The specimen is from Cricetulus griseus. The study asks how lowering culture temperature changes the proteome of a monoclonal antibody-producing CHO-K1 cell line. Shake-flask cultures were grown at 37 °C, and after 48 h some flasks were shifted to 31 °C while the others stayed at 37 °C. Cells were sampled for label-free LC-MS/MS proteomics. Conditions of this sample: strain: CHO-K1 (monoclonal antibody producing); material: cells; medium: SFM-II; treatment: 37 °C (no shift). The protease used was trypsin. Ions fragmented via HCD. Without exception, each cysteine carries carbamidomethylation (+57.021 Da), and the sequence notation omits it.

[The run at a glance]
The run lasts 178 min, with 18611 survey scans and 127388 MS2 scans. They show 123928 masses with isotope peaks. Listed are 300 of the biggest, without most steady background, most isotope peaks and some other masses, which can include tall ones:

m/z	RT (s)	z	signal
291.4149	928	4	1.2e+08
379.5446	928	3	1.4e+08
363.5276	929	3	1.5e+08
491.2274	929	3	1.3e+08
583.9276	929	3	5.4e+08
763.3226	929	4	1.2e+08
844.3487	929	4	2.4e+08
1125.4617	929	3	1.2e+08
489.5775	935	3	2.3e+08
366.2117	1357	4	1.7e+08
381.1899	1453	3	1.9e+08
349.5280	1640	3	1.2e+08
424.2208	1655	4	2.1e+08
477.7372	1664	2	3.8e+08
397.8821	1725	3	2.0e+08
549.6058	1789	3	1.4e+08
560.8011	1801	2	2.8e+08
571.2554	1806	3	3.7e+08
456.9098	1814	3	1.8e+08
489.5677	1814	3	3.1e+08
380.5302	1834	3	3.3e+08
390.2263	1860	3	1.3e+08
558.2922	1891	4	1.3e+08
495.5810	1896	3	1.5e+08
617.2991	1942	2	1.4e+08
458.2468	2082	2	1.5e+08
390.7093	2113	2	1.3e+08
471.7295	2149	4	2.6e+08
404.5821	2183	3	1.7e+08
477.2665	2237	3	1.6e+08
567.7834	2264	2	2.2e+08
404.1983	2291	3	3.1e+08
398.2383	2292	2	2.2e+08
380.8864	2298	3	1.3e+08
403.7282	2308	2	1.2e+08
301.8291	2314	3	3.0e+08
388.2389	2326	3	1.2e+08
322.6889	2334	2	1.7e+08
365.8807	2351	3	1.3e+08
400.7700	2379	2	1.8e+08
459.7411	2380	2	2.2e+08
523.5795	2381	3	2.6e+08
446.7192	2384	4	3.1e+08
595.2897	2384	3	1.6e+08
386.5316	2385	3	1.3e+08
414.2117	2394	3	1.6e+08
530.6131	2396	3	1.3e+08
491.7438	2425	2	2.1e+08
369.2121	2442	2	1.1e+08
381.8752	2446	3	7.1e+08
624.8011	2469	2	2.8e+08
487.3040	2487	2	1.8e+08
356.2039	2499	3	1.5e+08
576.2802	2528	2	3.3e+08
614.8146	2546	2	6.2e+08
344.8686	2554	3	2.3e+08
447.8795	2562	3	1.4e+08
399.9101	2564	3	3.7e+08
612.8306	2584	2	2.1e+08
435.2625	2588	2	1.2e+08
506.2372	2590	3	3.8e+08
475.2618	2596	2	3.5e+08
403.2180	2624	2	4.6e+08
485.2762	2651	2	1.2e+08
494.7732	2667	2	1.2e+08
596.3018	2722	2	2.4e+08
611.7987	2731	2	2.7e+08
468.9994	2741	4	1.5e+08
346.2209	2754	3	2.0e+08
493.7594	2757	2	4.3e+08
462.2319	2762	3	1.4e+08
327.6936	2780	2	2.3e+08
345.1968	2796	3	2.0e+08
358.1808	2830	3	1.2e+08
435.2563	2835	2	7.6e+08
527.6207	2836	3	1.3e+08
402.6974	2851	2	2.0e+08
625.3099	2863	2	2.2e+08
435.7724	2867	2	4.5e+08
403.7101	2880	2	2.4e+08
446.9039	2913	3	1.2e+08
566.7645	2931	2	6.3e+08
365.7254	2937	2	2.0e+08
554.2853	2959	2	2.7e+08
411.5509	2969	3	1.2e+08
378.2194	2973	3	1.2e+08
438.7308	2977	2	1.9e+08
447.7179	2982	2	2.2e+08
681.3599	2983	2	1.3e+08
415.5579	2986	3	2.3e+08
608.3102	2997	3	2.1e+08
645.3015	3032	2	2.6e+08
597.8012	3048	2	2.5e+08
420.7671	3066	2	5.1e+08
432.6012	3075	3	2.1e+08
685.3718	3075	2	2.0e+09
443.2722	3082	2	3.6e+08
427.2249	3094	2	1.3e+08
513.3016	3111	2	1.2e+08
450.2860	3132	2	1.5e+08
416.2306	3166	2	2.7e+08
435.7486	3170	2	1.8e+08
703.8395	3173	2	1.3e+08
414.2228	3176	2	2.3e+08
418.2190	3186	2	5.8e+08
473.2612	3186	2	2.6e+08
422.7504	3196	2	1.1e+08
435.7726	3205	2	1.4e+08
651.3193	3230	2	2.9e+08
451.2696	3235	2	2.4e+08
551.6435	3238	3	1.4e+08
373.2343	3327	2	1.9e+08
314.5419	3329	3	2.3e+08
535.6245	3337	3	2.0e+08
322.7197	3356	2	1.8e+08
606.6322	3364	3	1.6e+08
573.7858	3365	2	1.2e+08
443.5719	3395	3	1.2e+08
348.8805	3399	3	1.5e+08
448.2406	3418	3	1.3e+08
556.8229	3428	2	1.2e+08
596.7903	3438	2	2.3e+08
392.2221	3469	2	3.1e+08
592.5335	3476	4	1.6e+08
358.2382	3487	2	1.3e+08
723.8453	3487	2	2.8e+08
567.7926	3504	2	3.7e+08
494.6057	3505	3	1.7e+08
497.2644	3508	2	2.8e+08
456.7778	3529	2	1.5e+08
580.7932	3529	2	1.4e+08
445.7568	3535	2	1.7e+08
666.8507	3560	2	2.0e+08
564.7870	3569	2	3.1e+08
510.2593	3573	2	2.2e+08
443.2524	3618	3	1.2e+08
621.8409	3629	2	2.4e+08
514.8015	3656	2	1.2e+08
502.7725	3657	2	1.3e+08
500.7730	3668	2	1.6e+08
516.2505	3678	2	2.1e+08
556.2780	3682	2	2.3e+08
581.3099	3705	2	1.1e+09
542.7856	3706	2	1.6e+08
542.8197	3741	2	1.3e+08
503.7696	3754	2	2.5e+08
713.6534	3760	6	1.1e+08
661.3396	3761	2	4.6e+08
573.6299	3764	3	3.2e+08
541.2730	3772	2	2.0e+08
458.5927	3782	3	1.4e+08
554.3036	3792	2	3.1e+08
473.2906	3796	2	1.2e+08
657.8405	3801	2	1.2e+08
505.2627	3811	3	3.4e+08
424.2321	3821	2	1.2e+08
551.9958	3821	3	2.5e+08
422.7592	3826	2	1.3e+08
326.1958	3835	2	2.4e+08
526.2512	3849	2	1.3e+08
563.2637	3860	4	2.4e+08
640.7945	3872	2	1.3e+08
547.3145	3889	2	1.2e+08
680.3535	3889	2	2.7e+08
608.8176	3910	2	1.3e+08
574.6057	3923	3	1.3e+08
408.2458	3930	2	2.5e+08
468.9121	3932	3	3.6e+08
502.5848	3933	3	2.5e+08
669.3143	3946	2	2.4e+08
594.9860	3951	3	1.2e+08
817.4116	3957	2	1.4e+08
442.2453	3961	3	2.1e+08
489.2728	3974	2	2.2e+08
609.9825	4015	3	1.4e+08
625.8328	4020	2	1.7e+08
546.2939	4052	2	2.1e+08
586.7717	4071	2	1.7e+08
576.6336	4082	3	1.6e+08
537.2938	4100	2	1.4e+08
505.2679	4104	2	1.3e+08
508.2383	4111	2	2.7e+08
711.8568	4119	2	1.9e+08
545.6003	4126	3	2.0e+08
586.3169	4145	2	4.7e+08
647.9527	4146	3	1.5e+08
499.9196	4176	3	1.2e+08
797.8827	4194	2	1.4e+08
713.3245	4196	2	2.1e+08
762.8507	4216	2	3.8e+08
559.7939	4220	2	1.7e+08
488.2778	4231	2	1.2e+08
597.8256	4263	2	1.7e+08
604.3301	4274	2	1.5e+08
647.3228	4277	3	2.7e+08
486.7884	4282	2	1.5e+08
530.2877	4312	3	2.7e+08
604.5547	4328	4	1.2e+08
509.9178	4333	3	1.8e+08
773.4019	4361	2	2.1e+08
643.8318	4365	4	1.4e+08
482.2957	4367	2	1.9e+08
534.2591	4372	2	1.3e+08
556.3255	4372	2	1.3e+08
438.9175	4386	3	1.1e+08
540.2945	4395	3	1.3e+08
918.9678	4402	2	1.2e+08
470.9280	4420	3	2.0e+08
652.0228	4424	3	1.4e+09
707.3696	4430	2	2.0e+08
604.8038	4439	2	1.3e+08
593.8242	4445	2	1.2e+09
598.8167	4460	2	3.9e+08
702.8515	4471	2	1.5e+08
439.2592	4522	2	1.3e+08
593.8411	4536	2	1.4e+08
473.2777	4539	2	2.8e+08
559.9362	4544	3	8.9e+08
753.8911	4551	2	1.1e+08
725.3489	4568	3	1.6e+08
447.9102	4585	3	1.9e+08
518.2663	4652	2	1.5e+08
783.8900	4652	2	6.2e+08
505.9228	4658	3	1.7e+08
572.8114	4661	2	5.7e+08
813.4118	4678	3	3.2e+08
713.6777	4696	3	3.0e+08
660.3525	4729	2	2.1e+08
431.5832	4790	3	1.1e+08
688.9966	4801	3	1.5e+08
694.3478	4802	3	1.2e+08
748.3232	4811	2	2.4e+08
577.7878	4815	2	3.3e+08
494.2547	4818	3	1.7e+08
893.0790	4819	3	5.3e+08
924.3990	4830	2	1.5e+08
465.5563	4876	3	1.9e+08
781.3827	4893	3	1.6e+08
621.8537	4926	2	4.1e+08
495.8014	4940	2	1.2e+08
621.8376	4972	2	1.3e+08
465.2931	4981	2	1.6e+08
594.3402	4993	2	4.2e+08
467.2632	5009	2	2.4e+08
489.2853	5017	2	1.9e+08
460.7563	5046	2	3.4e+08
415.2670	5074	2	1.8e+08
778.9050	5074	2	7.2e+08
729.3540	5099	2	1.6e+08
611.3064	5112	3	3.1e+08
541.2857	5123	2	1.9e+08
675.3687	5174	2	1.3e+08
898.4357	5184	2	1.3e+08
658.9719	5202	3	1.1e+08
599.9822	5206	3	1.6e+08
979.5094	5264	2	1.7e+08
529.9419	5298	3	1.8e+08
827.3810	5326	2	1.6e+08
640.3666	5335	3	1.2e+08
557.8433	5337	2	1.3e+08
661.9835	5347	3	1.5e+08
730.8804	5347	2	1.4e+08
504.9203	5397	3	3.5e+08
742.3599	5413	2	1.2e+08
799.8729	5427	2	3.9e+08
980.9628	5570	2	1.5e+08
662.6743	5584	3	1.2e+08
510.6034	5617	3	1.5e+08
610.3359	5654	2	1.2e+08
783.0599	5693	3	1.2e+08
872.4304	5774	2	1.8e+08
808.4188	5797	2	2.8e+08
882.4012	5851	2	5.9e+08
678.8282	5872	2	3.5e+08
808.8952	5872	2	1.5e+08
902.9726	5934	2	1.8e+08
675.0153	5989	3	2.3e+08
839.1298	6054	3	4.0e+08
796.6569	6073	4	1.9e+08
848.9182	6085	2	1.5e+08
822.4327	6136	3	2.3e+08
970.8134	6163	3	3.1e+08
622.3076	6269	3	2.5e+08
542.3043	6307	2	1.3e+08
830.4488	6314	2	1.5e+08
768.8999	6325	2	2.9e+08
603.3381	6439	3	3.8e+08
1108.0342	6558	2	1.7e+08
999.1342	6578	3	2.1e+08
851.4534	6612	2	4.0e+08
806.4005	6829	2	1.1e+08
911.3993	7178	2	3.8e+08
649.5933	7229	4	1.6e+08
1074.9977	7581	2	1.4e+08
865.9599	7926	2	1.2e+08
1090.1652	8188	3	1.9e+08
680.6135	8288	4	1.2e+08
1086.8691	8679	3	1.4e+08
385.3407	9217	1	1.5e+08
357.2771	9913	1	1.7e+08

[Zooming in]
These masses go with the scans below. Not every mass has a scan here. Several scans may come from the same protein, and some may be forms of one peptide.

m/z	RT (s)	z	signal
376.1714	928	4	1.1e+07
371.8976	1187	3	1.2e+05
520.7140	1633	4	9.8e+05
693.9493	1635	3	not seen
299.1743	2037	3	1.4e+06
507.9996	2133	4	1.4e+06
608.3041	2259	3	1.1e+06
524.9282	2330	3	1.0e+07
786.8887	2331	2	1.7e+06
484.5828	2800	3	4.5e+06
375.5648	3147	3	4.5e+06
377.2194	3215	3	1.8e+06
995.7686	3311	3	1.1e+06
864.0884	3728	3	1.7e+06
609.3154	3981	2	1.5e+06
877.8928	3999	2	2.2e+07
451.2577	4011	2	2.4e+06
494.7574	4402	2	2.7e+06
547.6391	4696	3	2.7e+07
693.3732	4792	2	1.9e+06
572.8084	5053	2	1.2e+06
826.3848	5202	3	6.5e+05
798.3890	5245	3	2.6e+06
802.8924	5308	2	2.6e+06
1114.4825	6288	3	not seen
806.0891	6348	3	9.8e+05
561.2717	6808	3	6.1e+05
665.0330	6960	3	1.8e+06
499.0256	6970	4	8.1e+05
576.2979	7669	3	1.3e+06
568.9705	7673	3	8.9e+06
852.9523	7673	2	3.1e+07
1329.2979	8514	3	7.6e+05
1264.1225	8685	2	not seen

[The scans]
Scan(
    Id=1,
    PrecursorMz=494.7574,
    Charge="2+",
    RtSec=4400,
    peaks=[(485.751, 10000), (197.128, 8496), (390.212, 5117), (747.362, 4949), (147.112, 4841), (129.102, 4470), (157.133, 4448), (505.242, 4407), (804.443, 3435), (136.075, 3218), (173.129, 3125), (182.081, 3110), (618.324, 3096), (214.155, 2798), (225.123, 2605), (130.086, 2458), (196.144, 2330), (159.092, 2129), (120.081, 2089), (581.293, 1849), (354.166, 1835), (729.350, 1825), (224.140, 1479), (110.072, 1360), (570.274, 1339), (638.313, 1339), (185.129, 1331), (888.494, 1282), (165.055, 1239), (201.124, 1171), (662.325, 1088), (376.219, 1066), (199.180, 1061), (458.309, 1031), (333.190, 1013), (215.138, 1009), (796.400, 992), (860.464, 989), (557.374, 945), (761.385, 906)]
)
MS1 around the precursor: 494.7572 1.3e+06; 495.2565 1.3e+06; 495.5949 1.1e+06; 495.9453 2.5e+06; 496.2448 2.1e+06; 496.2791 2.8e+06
Best candidate: QLELDGWK, 99%
Source protein: a variant or close relative of PEST proteolytic signal-containing nuclear protein (I79_013801, G3HSH0)
Peak labels: 147.11 is y1, 333.19 is y2, 390.21 is y3, 505.24 is y4, 618.32 is y5, 747.36 is y6, 860.46 is y7, 129.10 is y1-H2O, 130.09 is y1-NH3, 729.35 is y6-H2O, 224.14 is b2-H2O, 225.12 is b2-NH3, 354.17 is b3-NH3, 581.29 is b5-H2O, 638.31 is b6-H2O, 214.16 is a2, 485.75 is precursor-H2O^2, 159.09 is imm W

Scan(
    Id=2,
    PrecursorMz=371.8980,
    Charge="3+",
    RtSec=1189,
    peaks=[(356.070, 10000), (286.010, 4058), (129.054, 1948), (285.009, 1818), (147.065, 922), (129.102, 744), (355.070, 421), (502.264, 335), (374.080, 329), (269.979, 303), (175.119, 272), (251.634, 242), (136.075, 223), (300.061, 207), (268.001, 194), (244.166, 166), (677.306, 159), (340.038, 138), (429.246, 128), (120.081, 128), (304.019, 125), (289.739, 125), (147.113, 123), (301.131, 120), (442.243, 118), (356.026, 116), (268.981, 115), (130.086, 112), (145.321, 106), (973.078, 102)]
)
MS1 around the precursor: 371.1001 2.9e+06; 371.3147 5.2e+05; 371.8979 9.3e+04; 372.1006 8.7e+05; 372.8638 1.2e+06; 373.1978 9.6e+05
Best candidate: unidentified

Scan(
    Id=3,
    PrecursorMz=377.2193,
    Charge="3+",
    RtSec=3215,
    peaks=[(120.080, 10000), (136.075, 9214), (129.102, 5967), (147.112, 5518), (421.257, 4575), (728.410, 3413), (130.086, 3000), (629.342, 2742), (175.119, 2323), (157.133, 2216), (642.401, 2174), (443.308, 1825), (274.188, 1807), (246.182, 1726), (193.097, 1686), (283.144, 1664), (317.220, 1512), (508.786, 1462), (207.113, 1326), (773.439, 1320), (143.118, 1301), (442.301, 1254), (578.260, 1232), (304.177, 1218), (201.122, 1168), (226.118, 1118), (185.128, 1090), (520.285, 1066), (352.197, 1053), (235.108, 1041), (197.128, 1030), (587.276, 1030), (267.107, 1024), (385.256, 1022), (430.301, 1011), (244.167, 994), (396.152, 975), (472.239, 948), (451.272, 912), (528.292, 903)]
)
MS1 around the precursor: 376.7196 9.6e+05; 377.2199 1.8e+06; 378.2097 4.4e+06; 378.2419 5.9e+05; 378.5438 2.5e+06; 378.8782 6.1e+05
Best candidate: LDKDLDLAVK, 99%
Source protein: Tetratricopeptide repeat protein 38 (Ttc38, G3IF71)
Peak labels: 147.11 is y1, 246.18 is y2, 317.22 is y3, 430.30 is y4, 773.44 is y7, 451.27 is y8^2, 508.79 is y9^2, 472.24 is b4, 129.10 is y1-H2O, 130.09 is y1-NH3, 201.12 is a2

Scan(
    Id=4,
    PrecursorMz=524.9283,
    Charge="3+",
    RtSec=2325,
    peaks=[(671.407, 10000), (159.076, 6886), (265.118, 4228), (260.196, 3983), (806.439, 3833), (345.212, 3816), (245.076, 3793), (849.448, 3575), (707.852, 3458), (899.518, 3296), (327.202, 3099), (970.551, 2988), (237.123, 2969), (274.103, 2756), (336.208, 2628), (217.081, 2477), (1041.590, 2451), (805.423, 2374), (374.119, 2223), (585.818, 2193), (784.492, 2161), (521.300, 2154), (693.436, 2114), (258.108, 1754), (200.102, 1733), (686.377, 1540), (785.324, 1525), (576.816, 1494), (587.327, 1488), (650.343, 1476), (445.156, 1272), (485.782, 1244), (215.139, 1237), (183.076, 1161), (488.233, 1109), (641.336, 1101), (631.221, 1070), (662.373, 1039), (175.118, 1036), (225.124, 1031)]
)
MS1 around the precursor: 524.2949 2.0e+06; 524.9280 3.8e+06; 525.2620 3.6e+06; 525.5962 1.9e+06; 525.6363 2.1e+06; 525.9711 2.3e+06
Best candidate: SADEEAADLPTKPTK, 99%
Source protein: PEST proteolytic signal-containing nuclear protein (I79_013801, G3HSH0)
Peak labels: 345.21 is y3, 671.41 is y6, 336.21 is y6^2, 784.49 is y7, 899.52 is y8, 970.55 is y9, 485.78 is y9^2, 1041.59 is y10, 521.30 is y10^2, 585.82 is y11^2, 650.34 is y12^2, 707.85 is y13^2, 159.08 is b2, 274.10 is b3, 327.20 is y3-H2O, 576.82 is y11-H2O^2, 641.34 is y12-H2O^2, 217.08 is int(DE-CO), 245.08 is int(DE), 258.11 is int(AAD), 374.12 is int(DEE), 445.16 is int(ADEE)

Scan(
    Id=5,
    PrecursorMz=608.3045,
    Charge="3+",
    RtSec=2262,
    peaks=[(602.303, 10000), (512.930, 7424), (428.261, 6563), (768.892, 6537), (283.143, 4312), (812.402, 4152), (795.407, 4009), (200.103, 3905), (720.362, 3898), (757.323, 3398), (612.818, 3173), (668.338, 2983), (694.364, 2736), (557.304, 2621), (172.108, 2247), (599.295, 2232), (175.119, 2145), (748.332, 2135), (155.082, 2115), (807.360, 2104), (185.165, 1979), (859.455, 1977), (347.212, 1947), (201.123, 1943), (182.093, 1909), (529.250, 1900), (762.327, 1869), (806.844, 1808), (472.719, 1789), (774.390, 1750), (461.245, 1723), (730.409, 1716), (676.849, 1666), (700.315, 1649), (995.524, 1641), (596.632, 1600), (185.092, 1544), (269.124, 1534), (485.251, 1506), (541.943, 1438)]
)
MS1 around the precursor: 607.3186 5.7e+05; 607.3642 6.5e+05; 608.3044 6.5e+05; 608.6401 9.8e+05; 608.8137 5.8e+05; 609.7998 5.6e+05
Best candidate: QASPSQTQSLTHEPVGR, 99%
Source protein: Shroom family member 3 (Shroom3, A0A8C2LYX9)
Peak labels: 175.12 is y1, 428.26 is y4, 557.30 is y5, 694.36 is y6, 795.41 is y7, 995.52 is y9, 612.82 is y11^2, 676.85 is y12^2, 720.36 is y13^2, 768.89 is y14^2, 512.93 is y14^3, 812.40 is y15^2, 541.94 is y15^3, 200.10 is b2, 700.32 is b7, 668.34 is y12-NH3^2, 182.09 is b2-H2O, 269.12 is b3-H2O, 172.11 is a2, 602.30 is precursor-H2O^3, 185.09 is int(SP), 201.12 is int(SL)

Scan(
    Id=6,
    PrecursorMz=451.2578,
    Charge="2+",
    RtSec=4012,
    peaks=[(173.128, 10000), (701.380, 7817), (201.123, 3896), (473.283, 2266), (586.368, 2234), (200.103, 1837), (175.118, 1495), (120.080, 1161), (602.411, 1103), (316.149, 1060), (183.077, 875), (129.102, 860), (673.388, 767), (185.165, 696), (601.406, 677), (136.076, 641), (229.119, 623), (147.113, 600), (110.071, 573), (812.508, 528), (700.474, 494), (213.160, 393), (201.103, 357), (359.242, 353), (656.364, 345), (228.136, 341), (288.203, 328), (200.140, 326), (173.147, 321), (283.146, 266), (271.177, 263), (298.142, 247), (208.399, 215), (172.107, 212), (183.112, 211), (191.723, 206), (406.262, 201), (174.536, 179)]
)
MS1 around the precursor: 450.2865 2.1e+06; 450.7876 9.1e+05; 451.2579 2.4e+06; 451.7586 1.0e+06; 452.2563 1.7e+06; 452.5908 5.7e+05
Best candidate: SLDINALR, 99%
Source protein: Small ArfGAP 2 (Smap2, A0A8C2MPT7)
Peak labels: 175.12 is y1, 288.20 is y2, 359.24 is y3, 473.28 is y4, 586.37 is y5, 201.12 is b2, 316.15 is b3, 271.18 is y2-NH3, 183.11 is b2-H2O, 298.14 is b3-H2O, 173.13 is a2, 200.14 is int(IN-CO), 228.14 is int(IN), 229.12 is int(LD)

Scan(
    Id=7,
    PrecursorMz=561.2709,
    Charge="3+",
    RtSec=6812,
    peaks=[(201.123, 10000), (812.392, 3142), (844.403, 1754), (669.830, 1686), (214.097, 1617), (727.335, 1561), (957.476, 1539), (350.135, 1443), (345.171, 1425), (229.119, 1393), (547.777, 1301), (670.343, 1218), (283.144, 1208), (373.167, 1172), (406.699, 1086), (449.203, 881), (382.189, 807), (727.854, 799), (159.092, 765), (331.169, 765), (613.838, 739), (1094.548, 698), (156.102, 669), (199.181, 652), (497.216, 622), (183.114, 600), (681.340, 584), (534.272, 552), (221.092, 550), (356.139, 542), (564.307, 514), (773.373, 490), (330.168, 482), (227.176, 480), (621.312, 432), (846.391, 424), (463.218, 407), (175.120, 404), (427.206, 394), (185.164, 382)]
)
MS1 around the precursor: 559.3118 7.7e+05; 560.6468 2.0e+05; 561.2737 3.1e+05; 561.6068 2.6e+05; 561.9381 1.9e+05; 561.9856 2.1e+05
Best candidate: DIDPFHIYFCNLK, 99%
Source protein: PEST proteolytic signal-containing nuclear protein (I79_013801, G3HSH0)
Peak labels: 534.27 is y4, 681.34 is y5, 844.40 is y6, 1094.55 is y8, 547.78 is y8^2, 621.31 is y9^2, 229.12 is b2, 201.12 is a2, 382.19 is int(PFH), 497.22 is int(DPFH)

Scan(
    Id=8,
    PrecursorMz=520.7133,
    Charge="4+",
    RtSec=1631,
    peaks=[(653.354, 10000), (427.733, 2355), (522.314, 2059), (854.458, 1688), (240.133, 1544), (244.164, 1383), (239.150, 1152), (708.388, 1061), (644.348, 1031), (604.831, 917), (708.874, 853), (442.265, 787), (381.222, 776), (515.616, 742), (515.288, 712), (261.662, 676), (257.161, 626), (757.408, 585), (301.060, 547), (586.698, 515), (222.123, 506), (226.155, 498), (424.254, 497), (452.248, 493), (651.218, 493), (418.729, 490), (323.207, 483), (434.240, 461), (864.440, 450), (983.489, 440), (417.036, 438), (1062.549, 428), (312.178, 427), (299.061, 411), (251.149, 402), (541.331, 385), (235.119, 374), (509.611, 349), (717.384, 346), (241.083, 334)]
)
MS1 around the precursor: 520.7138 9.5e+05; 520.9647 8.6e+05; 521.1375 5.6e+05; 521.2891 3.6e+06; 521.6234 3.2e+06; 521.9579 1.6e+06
Best candidate: VHDHS[+79.9663]EEEEEEQPLHR, 50%
Source protein: DDB1 and CUL4 associated factor 8 (Dcaf8, G3H7Y3), if the peptide is right
Peak labels: 312.18 is y2, 522.31 is y4, 261.66 is y4^2, 586.70 is b9^2, 651.22 is b10^2

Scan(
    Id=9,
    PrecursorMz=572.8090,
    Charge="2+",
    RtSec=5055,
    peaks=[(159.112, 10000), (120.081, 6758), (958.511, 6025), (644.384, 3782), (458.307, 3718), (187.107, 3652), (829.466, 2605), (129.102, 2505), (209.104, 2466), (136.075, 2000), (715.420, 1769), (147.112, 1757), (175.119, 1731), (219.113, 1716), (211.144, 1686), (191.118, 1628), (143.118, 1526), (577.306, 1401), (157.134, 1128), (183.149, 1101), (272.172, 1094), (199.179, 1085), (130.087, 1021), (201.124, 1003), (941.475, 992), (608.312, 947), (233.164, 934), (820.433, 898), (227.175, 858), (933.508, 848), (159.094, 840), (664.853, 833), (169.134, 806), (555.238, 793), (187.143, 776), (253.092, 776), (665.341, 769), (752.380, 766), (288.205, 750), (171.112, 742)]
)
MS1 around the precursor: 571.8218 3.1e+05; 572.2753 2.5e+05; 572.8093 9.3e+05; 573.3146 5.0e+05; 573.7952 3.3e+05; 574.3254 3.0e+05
Best candidate: SVENAWGILR, 99%
Source protein: Eukaryotic translation initiation factor 3 subunit D (Eif3d, A0A061IEG5)
Peak labels: 175.12 is y1, 288.21 is y2, 458.31 is y4, 644.38 is y5, 715.42 is y6, 829.47 is y7, 958.51 is y8, 187.11 is b2, 941.48 is y8-NH3, 159.11 is a2, 143.12 is int(GI-CO), 171.11 is int(GI), 199.18 is int(IL-CO), 227.18 is int(IL), 159.09 is imm W

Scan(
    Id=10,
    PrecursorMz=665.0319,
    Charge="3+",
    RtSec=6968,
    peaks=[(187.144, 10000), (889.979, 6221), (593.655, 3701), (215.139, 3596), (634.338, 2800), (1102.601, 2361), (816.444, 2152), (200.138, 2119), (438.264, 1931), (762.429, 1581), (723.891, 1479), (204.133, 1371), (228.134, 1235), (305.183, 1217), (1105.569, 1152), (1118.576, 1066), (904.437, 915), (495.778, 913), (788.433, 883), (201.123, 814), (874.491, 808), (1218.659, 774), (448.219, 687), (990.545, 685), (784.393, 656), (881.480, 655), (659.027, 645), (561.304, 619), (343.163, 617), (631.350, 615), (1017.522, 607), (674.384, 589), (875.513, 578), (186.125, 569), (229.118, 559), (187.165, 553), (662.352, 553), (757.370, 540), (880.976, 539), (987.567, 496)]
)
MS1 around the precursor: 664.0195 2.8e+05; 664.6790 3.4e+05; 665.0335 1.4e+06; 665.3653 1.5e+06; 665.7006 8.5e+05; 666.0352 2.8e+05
Best candidate: TLFGKDLLDDLKSELTGK, 99%
Source protein: Annexin (H671_1g1311, A0A061IML2)
Peak labels: 204.13 is y2, 305.18 is y3, 634.34 is y6, 762.43 is y7, 875.51 is y8, 438.26 is y8^2, 990.55 is y9, 495.78 is y9^2, 1105.57 is y10, 1218.66 is y11, 816.44 is y15^2, 889.98 is y16^2, 593.66 is y16^3, 631.35 is y17^3, 215.14 is b2, 662.35 is b6, 1118.58 is b10, 723.89 is b13^2, 186.13 is y2-H2O, 201.12 is y4-NH3^2, 880.98 is y16-H2O^2, 881.48 is y16-NH3^2, 187.14 is a2, 659.03 is precursor-H2O^3, 229.12 is int(DL), 448.22 is int(FGKD)
Apparently also in the isolation window: NLDLDSIIAEVK (2+, m/z 665.36): 228.13 is b2, 343.16 is b3, 874.49 is y8, 987.57 is y9, 1102.60 is y10

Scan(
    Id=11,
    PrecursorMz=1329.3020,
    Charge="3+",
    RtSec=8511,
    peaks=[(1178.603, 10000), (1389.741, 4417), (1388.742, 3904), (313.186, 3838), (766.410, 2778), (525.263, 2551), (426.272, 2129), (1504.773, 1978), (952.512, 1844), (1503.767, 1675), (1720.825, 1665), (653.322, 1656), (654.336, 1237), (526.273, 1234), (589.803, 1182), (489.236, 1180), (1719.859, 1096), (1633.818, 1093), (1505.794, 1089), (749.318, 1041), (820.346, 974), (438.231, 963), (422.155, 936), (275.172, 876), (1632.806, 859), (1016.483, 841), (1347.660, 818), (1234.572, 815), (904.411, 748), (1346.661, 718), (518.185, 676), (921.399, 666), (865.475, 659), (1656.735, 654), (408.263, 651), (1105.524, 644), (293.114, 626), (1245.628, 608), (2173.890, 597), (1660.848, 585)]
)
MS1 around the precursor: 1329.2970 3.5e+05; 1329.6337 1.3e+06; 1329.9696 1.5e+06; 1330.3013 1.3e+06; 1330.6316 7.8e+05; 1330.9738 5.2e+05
Best candidate: QLAIPLYDMEATLAEYEEWSEDPIPESVLQSYQK, 90%
Source protein: Spliceosome associated factor 3, U4/U6 recycling protein (LOC100762447, A0A9J7FYV1)
Peak labels: 275.17 is y2, 438.23 is y3, 525.26 is y4, 653.32 is y5, 766.41 is y6, 865.48 is y7, 952.51 is y8, 1178.60 is y10, 589.80 is y10^2, 1388.74 is y12, 1503.77 is y13, 1632.81 is y14, 1719.86 is y15, 313.19 is b3, 426.27 is b4, 1245.63 is b11, 1346.66 is b12, 408.26 is b4-H2O, 293.11 is int(EY), 422.16 is int(EYE), 489.24 is int(PLYD), 518.19 is int(WSED), 749.32 is int(PLYDME), 1347.66 is b12 M+1, 1389.74 is y12 M+1, 1504.77 is y13 M+1, 1633.82 is y14 M+1

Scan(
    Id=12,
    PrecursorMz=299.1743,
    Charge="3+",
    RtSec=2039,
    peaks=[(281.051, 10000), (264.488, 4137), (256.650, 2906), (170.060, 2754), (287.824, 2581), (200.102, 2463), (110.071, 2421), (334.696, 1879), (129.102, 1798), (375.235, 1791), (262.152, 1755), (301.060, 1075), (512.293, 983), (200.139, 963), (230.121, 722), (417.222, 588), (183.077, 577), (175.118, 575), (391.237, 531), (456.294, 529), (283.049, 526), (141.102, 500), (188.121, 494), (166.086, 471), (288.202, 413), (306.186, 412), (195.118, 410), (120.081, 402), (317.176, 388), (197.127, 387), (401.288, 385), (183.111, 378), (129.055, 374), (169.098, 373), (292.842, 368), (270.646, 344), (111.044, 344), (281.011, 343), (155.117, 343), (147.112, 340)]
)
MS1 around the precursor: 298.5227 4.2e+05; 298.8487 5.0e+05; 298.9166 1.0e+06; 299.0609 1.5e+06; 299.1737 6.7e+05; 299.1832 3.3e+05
Best candidate: NLGVHISR, 99%
Source protein: Small ArfGAP 2 (Smap2, A0A8C2MPT7)
Peak labels: 175.12 is y1, 262.15 is y2, 375.24 is y3, 188.12 is y3^2, 512.29 is y4, 256.65 is y4^2, 306.19 is y5^2, 334.70 is y6^2, 391.24 is y7^2, 200.14 is a2, 110.07 is imm H

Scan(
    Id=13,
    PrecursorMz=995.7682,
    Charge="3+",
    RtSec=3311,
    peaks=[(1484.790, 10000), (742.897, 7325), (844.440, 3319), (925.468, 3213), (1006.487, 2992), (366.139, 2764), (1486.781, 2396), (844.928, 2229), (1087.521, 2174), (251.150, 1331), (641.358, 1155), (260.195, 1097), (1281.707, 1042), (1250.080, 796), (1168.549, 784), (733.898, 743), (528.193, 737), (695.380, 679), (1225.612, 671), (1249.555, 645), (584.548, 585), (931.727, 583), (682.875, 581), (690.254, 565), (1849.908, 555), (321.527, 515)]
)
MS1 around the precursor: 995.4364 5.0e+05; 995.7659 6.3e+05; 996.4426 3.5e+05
Best candidate: not identified

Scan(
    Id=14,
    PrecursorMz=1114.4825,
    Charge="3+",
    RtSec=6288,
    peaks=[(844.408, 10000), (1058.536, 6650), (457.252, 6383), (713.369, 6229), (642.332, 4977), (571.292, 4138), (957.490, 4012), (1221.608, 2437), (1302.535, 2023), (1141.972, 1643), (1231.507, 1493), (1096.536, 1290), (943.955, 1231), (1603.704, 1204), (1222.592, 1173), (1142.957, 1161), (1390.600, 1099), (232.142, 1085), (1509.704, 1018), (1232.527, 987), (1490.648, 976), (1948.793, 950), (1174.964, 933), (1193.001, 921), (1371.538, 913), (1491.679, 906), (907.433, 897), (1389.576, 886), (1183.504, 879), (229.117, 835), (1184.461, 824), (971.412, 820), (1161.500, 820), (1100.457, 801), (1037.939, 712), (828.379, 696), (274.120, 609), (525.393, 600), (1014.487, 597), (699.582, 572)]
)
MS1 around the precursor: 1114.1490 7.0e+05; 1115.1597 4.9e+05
Best candidate: DLDGTCSLHTMASTLDDDGNYTIMAANPQGR with an M+1 precursor, 75% / DLDGTCSLHTMASTLDDDGN[+0.9840]YTIMAANPQGR, 20%
Source protein: Palladin (LOC100762600, A0A8C2QF18)
Peak labels under the best match: 232.14 is y2, 457.25 is y4, 571.29 is y5, 642.33 is y6, 713.37 is y7, 844.41 is y8, 957.49 is y9, 1058.54 is y10, 1221.61 is y11, 229.12 is b2, 1100.46 is b10, 1231.51 is b11, 1302.54 is b12, 1389.58 is b13, 1490.65 is b14, 1603.70 is b15, 1948.79 is b18, 1141.97 is b21^2, 1183.50 is b22-H2O^2, 274.12 is int(MAA)

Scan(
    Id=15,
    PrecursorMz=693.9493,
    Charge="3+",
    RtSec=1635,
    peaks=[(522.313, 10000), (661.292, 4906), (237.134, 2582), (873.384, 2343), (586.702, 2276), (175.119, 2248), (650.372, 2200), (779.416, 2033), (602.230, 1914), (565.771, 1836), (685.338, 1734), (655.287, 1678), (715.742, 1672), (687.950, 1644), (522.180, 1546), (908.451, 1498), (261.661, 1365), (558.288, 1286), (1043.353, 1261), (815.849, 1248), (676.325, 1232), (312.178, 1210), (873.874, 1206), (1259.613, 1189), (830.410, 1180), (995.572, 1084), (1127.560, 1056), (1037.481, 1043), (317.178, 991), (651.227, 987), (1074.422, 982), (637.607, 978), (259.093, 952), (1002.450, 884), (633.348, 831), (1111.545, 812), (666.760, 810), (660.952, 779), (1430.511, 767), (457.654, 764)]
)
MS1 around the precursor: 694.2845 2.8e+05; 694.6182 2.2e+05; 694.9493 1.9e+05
Best candidate: VHDHS[+79.9663]EEEEEEQPLHR, 95%
Source protein: DDB1 and CUL4 associated factor 8 (Dcaf8, G3H7Y3)
Peak labels: 175.12 is y1, 312.18 is y2, 522.31 is y4, 261.66 is y4^2, 650.37 is y5, 779.42 is y6, 908.45 is y7, 237.13 is b2, 457.65 is b7^2, 1043.35 is b8, 522.18 is b8^2, 586.70 is b9^2, 651.23 is b10^2, 715.74 is b11^2, 633.35 is y5-NH3, 317.18 is y5-NH3^2, 815.85 is y13-H3PO4^2, 873.38 is y14-H3PO4^2, 1074.42 is b9-H3PO4, 602.23 is b10-H3PO4^2, 666.76 is b11-H3PO4^2, 661.29 is precursor-H3PO4^3, 687.95 is precursor-H2O^3, 259.09 is int(EE)

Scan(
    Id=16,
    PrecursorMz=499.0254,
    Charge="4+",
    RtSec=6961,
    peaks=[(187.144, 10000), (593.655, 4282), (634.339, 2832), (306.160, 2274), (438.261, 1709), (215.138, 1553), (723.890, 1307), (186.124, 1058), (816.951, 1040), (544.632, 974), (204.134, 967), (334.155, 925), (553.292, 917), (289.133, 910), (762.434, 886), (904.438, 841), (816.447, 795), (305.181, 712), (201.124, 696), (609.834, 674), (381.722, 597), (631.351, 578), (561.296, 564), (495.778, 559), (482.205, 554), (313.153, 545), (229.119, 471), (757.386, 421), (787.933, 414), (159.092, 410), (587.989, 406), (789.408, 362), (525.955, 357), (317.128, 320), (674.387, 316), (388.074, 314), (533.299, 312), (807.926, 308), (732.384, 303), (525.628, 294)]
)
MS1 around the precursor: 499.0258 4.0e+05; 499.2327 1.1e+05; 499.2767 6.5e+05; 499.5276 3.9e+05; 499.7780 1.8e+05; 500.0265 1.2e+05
The same neutral mass as scan 10, in a different charge state and at about the same time. The peaks in common include scan 10's y3, y6, y7, y8^2, y9^2, y15^2, y16^3 and y17^3.
Best candidate: TLFGKDLLDDLKSELTGK, 99%
Source protein: Annexin (H671_1g1311, A0A061IML2)
Peak labels: 204.13 is y2, 305.18 is y3, 634.34 is y6, 762.43 is y7, 381.72 is y7^2, 438.26 is y8^2, 495.78 is y9^2, 553.29 is y10^2, 609.83 is y11^2, 787.93 is y14^2, 525.63 is y14^3, 816.45 is y15^2, 544.63 is y15^3, 593.66 is y16^3, 631.35 is y17^3, 215.14 is b2, 723.89 is b13^2, 525.96 is b14^3, 186.12 is y2-H2O, 201.12 is y4-NH3^2, 807.93 is y15-NH3^2, 187.14 is a2, 229.12 is int(DL), 816.95 is y15^2 M+1

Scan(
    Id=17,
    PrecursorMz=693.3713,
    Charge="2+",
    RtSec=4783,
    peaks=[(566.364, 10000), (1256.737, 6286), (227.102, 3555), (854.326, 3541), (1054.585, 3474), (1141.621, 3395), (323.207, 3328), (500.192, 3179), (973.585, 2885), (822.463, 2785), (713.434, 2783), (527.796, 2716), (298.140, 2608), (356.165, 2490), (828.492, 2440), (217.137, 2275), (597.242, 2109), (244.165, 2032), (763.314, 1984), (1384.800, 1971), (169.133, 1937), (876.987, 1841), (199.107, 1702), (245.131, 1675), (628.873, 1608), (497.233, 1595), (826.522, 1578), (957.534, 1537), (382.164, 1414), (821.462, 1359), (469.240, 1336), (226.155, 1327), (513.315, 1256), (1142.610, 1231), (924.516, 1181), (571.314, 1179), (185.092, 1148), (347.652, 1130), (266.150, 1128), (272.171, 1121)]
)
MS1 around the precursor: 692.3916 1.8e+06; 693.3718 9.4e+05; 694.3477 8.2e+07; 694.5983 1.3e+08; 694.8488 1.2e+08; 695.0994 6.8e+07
Best candidate: LMSPETTLLQPR, 99%
Source protein: DEP domain-containing mTOR-interacting protein isoform X2 (Deptor, A0A9J7HAB6)
Peak labels: 272.17 is y2, 513.32 is y4, 828.49 is y7, 957.53 is y8, 1054.59 is y9, 527.80 is y9^2, 1141.62 is y10, 571.31 is y10^2, 245.13 is b2, 217.14 is a2

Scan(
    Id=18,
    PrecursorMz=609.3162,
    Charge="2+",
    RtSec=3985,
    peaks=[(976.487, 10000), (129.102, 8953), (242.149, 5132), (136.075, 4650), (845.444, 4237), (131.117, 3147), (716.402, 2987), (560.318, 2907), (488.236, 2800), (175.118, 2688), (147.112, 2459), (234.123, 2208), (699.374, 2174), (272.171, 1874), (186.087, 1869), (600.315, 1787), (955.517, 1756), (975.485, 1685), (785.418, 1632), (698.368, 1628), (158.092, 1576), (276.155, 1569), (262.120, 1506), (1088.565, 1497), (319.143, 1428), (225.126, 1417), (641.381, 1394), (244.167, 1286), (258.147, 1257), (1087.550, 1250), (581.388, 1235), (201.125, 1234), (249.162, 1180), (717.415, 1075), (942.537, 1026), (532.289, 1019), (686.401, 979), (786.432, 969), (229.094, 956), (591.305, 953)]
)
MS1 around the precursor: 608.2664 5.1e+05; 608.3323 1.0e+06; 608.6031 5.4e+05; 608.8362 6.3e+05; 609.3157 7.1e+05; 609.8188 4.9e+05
Best candidate: LQMEGVSLGQR, 99%
Source protein: Tetratricopeptide repeat protein 38 (Ttc38, G3IF71)
Peak labels: 175.12 is y1, 560.32 is y5, 716.40 is y7, 845.44 is y8, 976.49 is y9, 242.15 is b2, 158.09 is y1-NH3, 699.37 is y7-NH3, 225.13 is b2-NH3, 600.32 is precursor-H2O^2

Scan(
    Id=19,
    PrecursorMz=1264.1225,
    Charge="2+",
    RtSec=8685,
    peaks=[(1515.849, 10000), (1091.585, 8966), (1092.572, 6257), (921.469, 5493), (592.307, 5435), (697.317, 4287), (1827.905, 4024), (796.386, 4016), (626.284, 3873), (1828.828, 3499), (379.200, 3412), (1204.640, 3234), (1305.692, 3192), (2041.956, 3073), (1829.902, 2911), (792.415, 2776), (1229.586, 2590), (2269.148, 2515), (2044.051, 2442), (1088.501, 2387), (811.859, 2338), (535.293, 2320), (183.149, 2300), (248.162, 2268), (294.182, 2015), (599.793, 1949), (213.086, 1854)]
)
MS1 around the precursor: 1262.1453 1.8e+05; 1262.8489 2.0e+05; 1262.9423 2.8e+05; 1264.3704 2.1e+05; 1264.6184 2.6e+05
Best candidate: no reliable match

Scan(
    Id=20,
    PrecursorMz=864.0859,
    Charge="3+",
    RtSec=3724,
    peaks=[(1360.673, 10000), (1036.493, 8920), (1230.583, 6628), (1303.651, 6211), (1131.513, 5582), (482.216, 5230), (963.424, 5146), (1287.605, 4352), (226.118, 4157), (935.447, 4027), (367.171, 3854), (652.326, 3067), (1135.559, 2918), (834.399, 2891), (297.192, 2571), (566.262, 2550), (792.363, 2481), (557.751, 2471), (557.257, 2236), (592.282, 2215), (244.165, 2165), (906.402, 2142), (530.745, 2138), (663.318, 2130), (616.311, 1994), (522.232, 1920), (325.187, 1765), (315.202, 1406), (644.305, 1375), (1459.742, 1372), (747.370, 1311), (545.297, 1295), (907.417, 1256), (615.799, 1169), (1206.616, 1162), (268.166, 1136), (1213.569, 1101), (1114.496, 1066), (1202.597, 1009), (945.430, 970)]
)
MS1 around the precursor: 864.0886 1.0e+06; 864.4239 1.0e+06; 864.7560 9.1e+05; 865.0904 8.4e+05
Best candidate: HSAAPQAENGPAVGPAVTTSMATEAPK, 99%
Source protein: Spliceosome associated factor 3, U4/U6 recycling protein (LOC100762447, A0A9J7FYV1)
Peak labels: 244.17 is y2, 315.20 is y3, 747.37 is y7, 834.40 is y8, 935.45 is y9, 1036.49 is y10, 1135.56 is y11, 1303.65 is y13, 652.33 is y13^2, 1360.67 is y14, 1459.74 is y15, 367.17 is b4, 592.28 is b6, 663.32 is b7, 792.36 is b8, 906.40 is b9, 963.42 is b10, 482.22 is b10^2, 530.75 is b11^2, 1131.51 is b12, 566.26 is b12^2, 1230.58 is b13, 615.80 is b13^2, 1287.61 is b14, 644.31 is b14^2, 297.19 is y3-H2O, 522.23 is b11-NH3^2, 1114.50 is b12-NH3, 557.26 is b12-H2O^2, 557.75 is b12-NH3^2, 226.12 is int(PQ), 268.17 is int(PAV), 325.19 is int(GPAV)

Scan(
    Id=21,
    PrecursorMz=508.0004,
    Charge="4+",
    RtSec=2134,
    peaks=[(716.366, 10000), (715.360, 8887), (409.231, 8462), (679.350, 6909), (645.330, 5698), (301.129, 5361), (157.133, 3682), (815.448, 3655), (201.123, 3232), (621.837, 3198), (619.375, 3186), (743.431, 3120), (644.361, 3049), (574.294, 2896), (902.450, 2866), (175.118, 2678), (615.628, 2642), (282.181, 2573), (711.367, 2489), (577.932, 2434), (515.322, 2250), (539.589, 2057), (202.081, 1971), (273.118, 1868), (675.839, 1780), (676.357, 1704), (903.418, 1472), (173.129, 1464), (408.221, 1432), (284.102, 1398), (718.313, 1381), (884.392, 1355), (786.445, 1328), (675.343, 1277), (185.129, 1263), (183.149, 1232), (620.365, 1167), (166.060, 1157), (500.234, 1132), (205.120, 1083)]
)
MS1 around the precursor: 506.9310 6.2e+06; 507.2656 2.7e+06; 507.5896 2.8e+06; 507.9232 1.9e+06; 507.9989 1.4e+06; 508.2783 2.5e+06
Best candidate: ALLDGESHHAAGGHDTALTR, 75%
Source protein: SH3 and PX domain-containing protein 2B (Sh3pxd2b, A0A8C2LT60), if the peptide is right
Peak labels: 175.12 is y1, 676.36 is y6, 539.59 is y16^3, 577.93 is y17^3, 615.63 is y18^3, 185.13 is b2, 157.13 is a2

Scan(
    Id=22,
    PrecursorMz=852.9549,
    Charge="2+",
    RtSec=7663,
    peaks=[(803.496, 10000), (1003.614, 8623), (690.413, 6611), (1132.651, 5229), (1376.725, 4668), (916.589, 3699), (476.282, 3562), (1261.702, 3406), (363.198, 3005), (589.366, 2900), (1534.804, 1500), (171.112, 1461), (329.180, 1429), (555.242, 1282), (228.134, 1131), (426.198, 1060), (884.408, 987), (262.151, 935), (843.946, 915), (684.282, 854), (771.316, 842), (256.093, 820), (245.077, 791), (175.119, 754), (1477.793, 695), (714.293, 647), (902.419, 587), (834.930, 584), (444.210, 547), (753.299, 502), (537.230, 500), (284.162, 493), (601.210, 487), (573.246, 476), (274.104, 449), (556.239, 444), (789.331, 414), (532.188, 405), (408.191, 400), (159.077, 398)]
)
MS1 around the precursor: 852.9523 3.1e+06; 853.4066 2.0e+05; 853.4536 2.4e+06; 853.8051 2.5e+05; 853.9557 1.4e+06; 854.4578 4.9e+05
Best candidate: GLGTDEESILTLLTSR, 99%
Source protein: Annexin (H671_1g1311, A0A061IML2)
Peak labels: 175.12 is y1, 262.15 is y2, 363.20 is y3, 476.28 is y4, 589.37 is y5, 690.41 is y6, 803.50 is y7, 916.59 is y8, 1003.61 is y9, 1132.65 is y10, 1261.70 is y11, 1376.73 is y12, 1477.79 is y13, 1534.80 is y14, 171.11 is b2, 228.13 is b3, 329.18 is b4, 444.21 is b5, 573.25 is b6, 789.33 is b8, 902.42 is b9, 426.20 is b5-H2O, 555.24 is b6-H2O, 684.28 is b7-H2O, 771.32 is b8-H2O, 884.41 is b9-H2O, 843.95 is precursor-H2O^2, 159.08 is int(GT), 245.08 is int(DE), 256.09 is int(GTD-H2O), 274.10 is int(GTD)

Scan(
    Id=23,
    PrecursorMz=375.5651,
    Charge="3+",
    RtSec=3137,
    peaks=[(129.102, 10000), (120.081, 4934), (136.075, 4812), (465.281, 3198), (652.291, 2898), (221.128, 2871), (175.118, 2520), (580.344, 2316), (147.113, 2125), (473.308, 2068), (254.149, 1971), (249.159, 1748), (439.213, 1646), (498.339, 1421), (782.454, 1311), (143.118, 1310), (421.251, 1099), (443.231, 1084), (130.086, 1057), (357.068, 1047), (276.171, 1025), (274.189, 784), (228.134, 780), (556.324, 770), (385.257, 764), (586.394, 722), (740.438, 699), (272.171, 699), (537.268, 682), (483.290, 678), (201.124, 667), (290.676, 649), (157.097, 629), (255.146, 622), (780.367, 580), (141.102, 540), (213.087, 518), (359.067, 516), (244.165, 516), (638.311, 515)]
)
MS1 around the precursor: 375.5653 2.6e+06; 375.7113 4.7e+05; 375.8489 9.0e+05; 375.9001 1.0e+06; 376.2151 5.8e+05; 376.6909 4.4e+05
Best candidate: GRTQLALLPR, 90%
Source protein: Spliceosome associated factor 3, U4/U6 recycling protein (LOC100762447, A0A9J7FYV1)
Peak labels: 175.12 is y1, 272.17 is y2, 385.26 is y3, 498.34 is y4, 443.23 is b4, 556.32 is b5, 740.44 is b7, 255.15 is y2-NH3

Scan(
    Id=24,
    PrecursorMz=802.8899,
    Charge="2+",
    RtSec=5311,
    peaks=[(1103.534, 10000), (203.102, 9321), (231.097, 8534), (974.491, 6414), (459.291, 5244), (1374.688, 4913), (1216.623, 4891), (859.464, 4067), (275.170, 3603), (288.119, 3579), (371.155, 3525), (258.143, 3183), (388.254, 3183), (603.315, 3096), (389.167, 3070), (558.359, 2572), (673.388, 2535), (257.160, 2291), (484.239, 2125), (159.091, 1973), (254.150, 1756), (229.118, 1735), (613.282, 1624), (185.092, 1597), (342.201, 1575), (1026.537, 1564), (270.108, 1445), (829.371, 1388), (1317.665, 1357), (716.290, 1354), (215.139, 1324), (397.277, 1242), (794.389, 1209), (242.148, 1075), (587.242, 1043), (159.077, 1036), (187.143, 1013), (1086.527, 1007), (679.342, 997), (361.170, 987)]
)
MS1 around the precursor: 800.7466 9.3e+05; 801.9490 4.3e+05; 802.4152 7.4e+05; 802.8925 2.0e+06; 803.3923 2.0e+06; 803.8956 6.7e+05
Best candidate: TEGTLEDWDVAIQK, 99%
Source protein: Spliceosome associated factor 3, U4/U6 recycling protein (LOC100762447, A0A9J7FYV1)
Peak labels: 275.17 is y2, 388.25 is y3, 459.29 is y4, 558.36 is y5, 673.39 is y6, 859.46 is y7, 974.49 is y8, 1103.53 is y9, 1216.62 is y10, 1317.67 is y11, 1374.69 is y12, 231.10 is b2, 288.12 is b3, 389.17 is b4, 257.16 is y2-H2O, 258.14 is y2-NH3, 270.11 is b3-H2O, 371.16 is b4-H2O, 484.24 is b5-H2O, 613.28 is b6-H2O, 203.10 is a2, 361.17 is a4, 159.08 is int(GT), 187.14 is int(TL-CO), 215.14 is int(TL), 242.15 is int(IQ), 159.09 is imm W

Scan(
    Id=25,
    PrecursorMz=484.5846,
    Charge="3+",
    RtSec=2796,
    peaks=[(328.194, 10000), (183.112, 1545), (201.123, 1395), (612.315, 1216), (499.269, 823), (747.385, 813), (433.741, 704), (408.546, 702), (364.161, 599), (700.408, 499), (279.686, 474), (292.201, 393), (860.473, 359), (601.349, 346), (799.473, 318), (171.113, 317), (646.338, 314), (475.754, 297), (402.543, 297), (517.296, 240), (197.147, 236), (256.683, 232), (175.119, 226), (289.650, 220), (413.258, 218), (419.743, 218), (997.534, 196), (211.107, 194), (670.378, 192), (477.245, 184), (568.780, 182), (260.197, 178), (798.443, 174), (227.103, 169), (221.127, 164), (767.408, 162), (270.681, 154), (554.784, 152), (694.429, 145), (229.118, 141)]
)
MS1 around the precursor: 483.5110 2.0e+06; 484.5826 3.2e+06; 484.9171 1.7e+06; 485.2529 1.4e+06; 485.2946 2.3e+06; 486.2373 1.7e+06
Best candidate: EVPEHITEEQLK, 99%
Source protein: PEST proteolytic signal-containing nuclear protein (I79_013801, G3HSH0)
Peak labels: 260.20 is y2, 517.30 is y4, 646.34 is y5, 747.39 is y6, 860.47 is y7, 997.53 is y8, 499.27 is y8^2, 612.32 is y10^2, 408.55 is y10^3, 229.12 is b2, 554.78 is y9-H2O^2, 211.11 is b2-H2O, 201.12 is a2, 364.16 is int(PEH), 477.25 is int(PEHI)

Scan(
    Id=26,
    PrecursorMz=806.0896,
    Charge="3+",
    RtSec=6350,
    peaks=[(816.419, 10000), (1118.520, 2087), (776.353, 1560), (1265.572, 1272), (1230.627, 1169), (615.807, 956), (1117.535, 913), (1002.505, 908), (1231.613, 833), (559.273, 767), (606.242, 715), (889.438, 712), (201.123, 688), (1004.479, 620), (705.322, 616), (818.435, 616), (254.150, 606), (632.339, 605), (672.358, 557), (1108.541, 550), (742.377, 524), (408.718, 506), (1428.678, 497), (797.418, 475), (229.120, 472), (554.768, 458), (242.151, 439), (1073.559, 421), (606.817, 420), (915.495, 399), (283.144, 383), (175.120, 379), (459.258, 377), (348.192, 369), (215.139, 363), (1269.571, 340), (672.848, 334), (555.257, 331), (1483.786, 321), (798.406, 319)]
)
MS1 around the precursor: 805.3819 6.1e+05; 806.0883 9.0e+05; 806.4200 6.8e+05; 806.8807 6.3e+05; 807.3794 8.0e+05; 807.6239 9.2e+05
Best candidate: TSNTLEKDLDLLASVPSPSSVSR, 90%
Source protein: Small ArfGAP 2 (Smap2, A0A8C2MPT7)
Peak labels: 175.12 is y1, 632.34 is y6, 816.42 is y8, 408.72 is y8^2, 915.50 is y9, 1073.56 is y11, 889.44 is b8, 1002.51 is b9, 1117.54 is b10, 559.27 is b10^2, 1230.63 is b11, 615.81 is b11^2, 672.36 is b12^2, 798.41 is y8-H2O, 606.82 is b11-H2O^2, 1483.79 is b14-H2O, 742.38 is b14-H2O^2, 201.12 is int(DL-CO), 215.14 is int(TL), 229.12 is int(DL)

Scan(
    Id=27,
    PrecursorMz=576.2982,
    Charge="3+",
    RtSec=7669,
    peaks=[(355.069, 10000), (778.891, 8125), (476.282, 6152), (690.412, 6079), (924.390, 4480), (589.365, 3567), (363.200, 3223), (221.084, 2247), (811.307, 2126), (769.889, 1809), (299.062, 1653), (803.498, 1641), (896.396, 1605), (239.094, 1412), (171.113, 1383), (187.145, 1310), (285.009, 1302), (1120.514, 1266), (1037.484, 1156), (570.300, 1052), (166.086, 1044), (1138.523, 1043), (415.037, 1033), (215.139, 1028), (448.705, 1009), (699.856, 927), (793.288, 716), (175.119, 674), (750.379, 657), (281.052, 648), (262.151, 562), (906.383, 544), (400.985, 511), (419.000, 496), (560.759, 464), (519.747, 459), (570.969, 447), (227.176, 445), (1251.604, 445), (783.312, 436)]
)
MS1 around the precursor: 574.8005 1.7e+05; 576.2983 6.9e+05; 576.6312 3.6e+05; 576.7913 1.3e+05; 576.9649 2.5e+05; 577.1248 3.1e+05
Compared with scan 22, this peptide measures about 21.98 Da heavier. Recurring here: that scan's b2, y1, y2, y3, y4, y5, y6 and y7. Moved by the same mass: that scan's b8 to 811.31, b9 to 924.39.
Best candidate: GLGTDEESILTLLTSR + a sodium ion in place of a proton (+21.982 Da) (site open), 90%
Source protein: Annexin (H671_1g1311, A0A061IML2)
Peak labels: 175.12 is y1, 262.15 is y2, 363.20 is y3, 476.28 is y4, 589.37 is y5, 690.41 is y6, 803.50 is y7, 699.86 is y12^2, 750.38 is y13^2, 778.89 is y14^2, 171.11 is b2, 811.31 is b8, 924.39 is b9, 1037.48 is b10, 1138.52 is b11, 1251.60 is b12, 769.89 is y14-H2O^2, 793.29 is b8-H2O, 906.38 is b9-H2O, 1120.51 is b11-H2O, 783.31 is a8, 896.40 is a9, 570.30 is precursor-H2O^3, 187.15 is int(LT-CO), 215.14 is int(LT), 227.18 is int(IL)

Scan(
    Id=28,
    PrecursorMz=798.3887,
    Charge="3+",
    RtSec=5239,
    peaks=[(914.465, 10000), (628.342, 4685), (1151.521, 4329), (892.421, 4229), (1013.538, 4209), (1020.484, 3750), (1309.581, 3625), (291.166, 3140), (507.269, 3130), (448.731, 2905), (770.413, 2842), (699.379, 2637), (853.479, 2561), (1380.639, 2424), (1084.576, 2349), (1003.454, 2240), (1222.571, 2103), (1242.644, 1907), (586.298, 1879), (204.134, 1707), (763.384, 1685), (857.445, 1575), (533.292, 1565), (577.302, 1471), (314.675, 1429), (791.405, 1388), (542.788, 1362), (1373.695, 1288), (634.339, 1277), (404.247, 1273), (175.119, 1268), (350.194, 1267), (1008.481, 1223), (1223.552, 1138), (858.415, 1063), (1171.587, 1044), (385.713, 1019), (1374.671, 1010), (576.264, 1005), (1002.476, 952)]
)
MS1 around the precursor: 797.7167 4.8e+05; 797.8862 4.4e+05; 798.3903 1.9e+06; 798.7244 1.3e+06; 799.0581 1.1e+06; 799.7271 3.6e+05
Best candidate: RVENSLASGVASAMQEETELSGK, 99%
Source protein: Spliceosome associated factor 3, U4/U6 recycling protein (LOC100762447, A0A9J7FYV1)
Peak labels: 204.13 is y2, 291.17 is y3, 404.25 is y4, 533.29 is y5, 634.34 is y6, 763.38 is y7, 892.42 is y8, 1020.48 is y9, 1151.52 is y10, 576.26 is y10^2, 1222.57 is y11, 1309.58 is y12, 1380.64 is y13, 586.30 is b5, 699.38 is b6, 350.19 is b6^2, 770.41 is b7, 385.71 is b7^2, 857.45 is b8, 914.47 is b9, 1013.54 is b10, 507.27 is b10^2, 1084.58 is b11, 542.79 is b11^2, 1171.59 is b12, 1242.64 is b13, 1373.70 is b14, 1002.48 is y9-H2O, 1003.45 is y9-NH3, 448.73 is b9-H2O^2, 577.30 is b12-H2O^2

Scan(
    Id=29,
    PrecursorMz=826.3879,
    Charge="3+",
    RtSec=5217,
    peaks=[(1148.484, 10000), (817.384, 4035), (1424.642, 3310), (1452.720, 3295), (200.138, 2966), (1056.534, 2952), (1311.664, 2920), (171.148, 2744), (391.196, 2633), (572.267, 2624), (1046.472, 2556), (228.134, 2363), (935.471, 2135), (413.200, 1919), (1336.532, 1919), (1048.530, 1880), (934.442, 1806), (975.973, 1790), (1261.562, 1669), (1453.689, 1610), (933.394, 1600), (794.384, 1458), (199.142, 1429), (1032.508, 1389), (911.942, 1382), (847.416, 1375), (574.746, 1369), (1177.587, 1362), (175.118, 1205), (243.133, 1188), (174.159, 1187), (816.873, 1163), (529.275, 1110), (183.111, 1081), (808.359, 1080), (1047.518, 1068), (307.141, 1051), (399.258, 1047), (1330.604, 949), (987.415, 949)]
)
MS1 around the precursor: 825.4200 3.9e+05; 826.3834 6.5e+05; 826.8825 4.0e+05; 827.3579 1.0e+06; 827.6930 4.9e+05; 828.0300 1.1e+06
Best candidate: SDDKEAVGMLVNCPAYYSVSAAK with an M+2 precursor, 60%
Source protein: Shroom family member 3 (Shroom3, A0A8C2LYX9), if the peptide is right
Peak labels: 1056.53 is y10, 1330.60 is y12, 933.39 is b9, 1046.47 is b10, 200.14 is y2-H2O

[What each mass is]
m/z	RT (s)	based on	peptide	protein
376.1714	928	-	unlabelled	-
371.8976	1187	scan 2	unlabelled	-
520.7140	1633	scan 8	VHDHS[+79.9663]EEEEEEQPLHR (only a guess)	Dcaf8, if the peptide is right
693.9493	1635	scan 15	VHDHS[+79.9663]EEEEEEQPLHR	Dcaf8
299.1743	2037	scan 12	NLGVHISR	Smap2
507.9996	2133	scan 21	ALLDGESHHAAGGHDTALTR (uncertain)	Sh3pxd2b, if the peptide is right
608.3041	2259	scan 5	QASPSQTQSLTHEPVGR	Shroom3
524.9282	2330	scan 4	SADEEAADLPTKPTK	PEST proteolytic signal-containing nuclear protein (G3HSH0)
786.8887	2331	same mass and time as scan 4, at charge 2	SADEEAADLPTKPTK	PEST proteolytic signal-containing nuclear protein (G3HSH0)
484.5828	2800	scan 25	EVPEHITEEQLK	PEST proteolytic signal-containing nuclear protein (G3HSH0)
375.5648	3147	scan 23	GRTQLALLPR	Spliceosome associated factor 3, U4/U6 recycling protein (A0A9J7FYV1)
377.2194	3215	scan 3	LDKDLDLAVK	Ttc38
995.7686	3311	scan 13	unlabelled	-
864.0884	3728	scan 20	HSAAPQAENGPAVGPAVTTSMATEAPK	Spliceosome associated factor 3, U4/U6 recycling protein (A0A9J7FYV1)
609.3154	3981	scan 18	LQMEGVSLGQR	Ttc38
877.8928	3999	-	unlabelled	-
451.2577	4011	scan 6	SLDINALR	Smap2
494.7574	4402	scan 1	QLELDGWK	a variant or close relative of PEST proteolytic signal-containing nuclear protein (G3HSH0)
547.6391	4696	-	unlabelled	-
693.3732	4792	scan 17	LMSPETTLLQPR	Deptor
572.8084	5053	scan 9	SVENAWGILR	Eif3d
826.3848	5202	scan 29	SDDKEAVGMLVNCPAYYSVSAAK with an M+2 precursor (uncertain)	Shroom3, if the peptide is right
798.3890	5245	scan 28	RVENSLASGVASAMQEETELSGK	Spliceosome associated factor 3, U4/U6 recycling protein (A0A9J7FYV1)
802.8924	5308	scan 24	TEGTLEDWDVAIQK	Spliceosome associated factor 3, U4/U6 recycling protein (A0A9J7FYV1)
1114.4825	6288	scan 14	DLDGTCSLHTMASTLDDDGNYTIMAANPQGR with an M+1 precursor (uncertain)	Palladin (A0A8C2QF18)
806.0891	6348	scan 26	TSNTLEKDLDLLASVPSPSSVSR	Smap2
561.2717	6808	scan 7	DIDPFHIYFCNLK	PEST proteolytic signal-containing nuclear protein (G3HSH0)
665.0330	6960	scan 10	TLFGKDLLDDLKSELTGK	Annexin (A0A061IML2)
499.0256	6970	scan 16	TLFGKDLLDDLKSELTGK	Annexin (A0A061IML2)
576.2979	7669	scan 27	GLGTDEESILTLLTSR + a sodium ion in place of a proton (+21.982 Da) (site open)	Annexin (A0A061IML2)
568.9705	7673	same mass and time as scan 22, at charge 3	GLGTDEESILTLLTSR	Annexin (A0A061IML2)
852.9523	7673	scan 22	GLGTDEESILTLLTSR	Annexin (A0A061IML2)
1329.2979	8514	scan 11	QLAIPLYDMEATLAEYEEWSEDPIPESVLQSYQK	Spliceosome associated factor 3, U4/U6 recycling protein (A0A9J7FYV1)
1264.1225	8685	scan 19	unlabelled	-

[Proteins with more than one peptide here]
- Scans 1, 4, 7 and 25: 4 peptides of PEST proteolytic signal-containing nuclear protein (I79_013801, G3HSH0) or of its close relatives.
- Scans 3 and 18: 2 peptides of Tetratricopeptide repeat protein 38 (Ttc38, G3IF71). These scans cover residues 81-90 and 298-308 of its 465 residues.
- Scans 6, 12 and 26: 3 peptides of Small ArfGAP 2 (Smap2, A0A8C2MPT7). These scans cover residues 57-64, 127-134 and 203-225 of its 427 residues.
- Scans 10, 16, 22 and 27: 2 peptides of Annexin (H671_1g1311, A0A061IML2). These scans cover residues 174-189 and 203-220 of its 465 residues.
- Scans 11, 20, 23, 24 and 28: 5 peptides of Spliceosome associated factor 3, U4/U6 recycling protein (LOC100762447, A0A9J7FYV1). These scans cover residues 273-306, 574-587, 665-687, 927-936 and 941-967 of its 980 residues.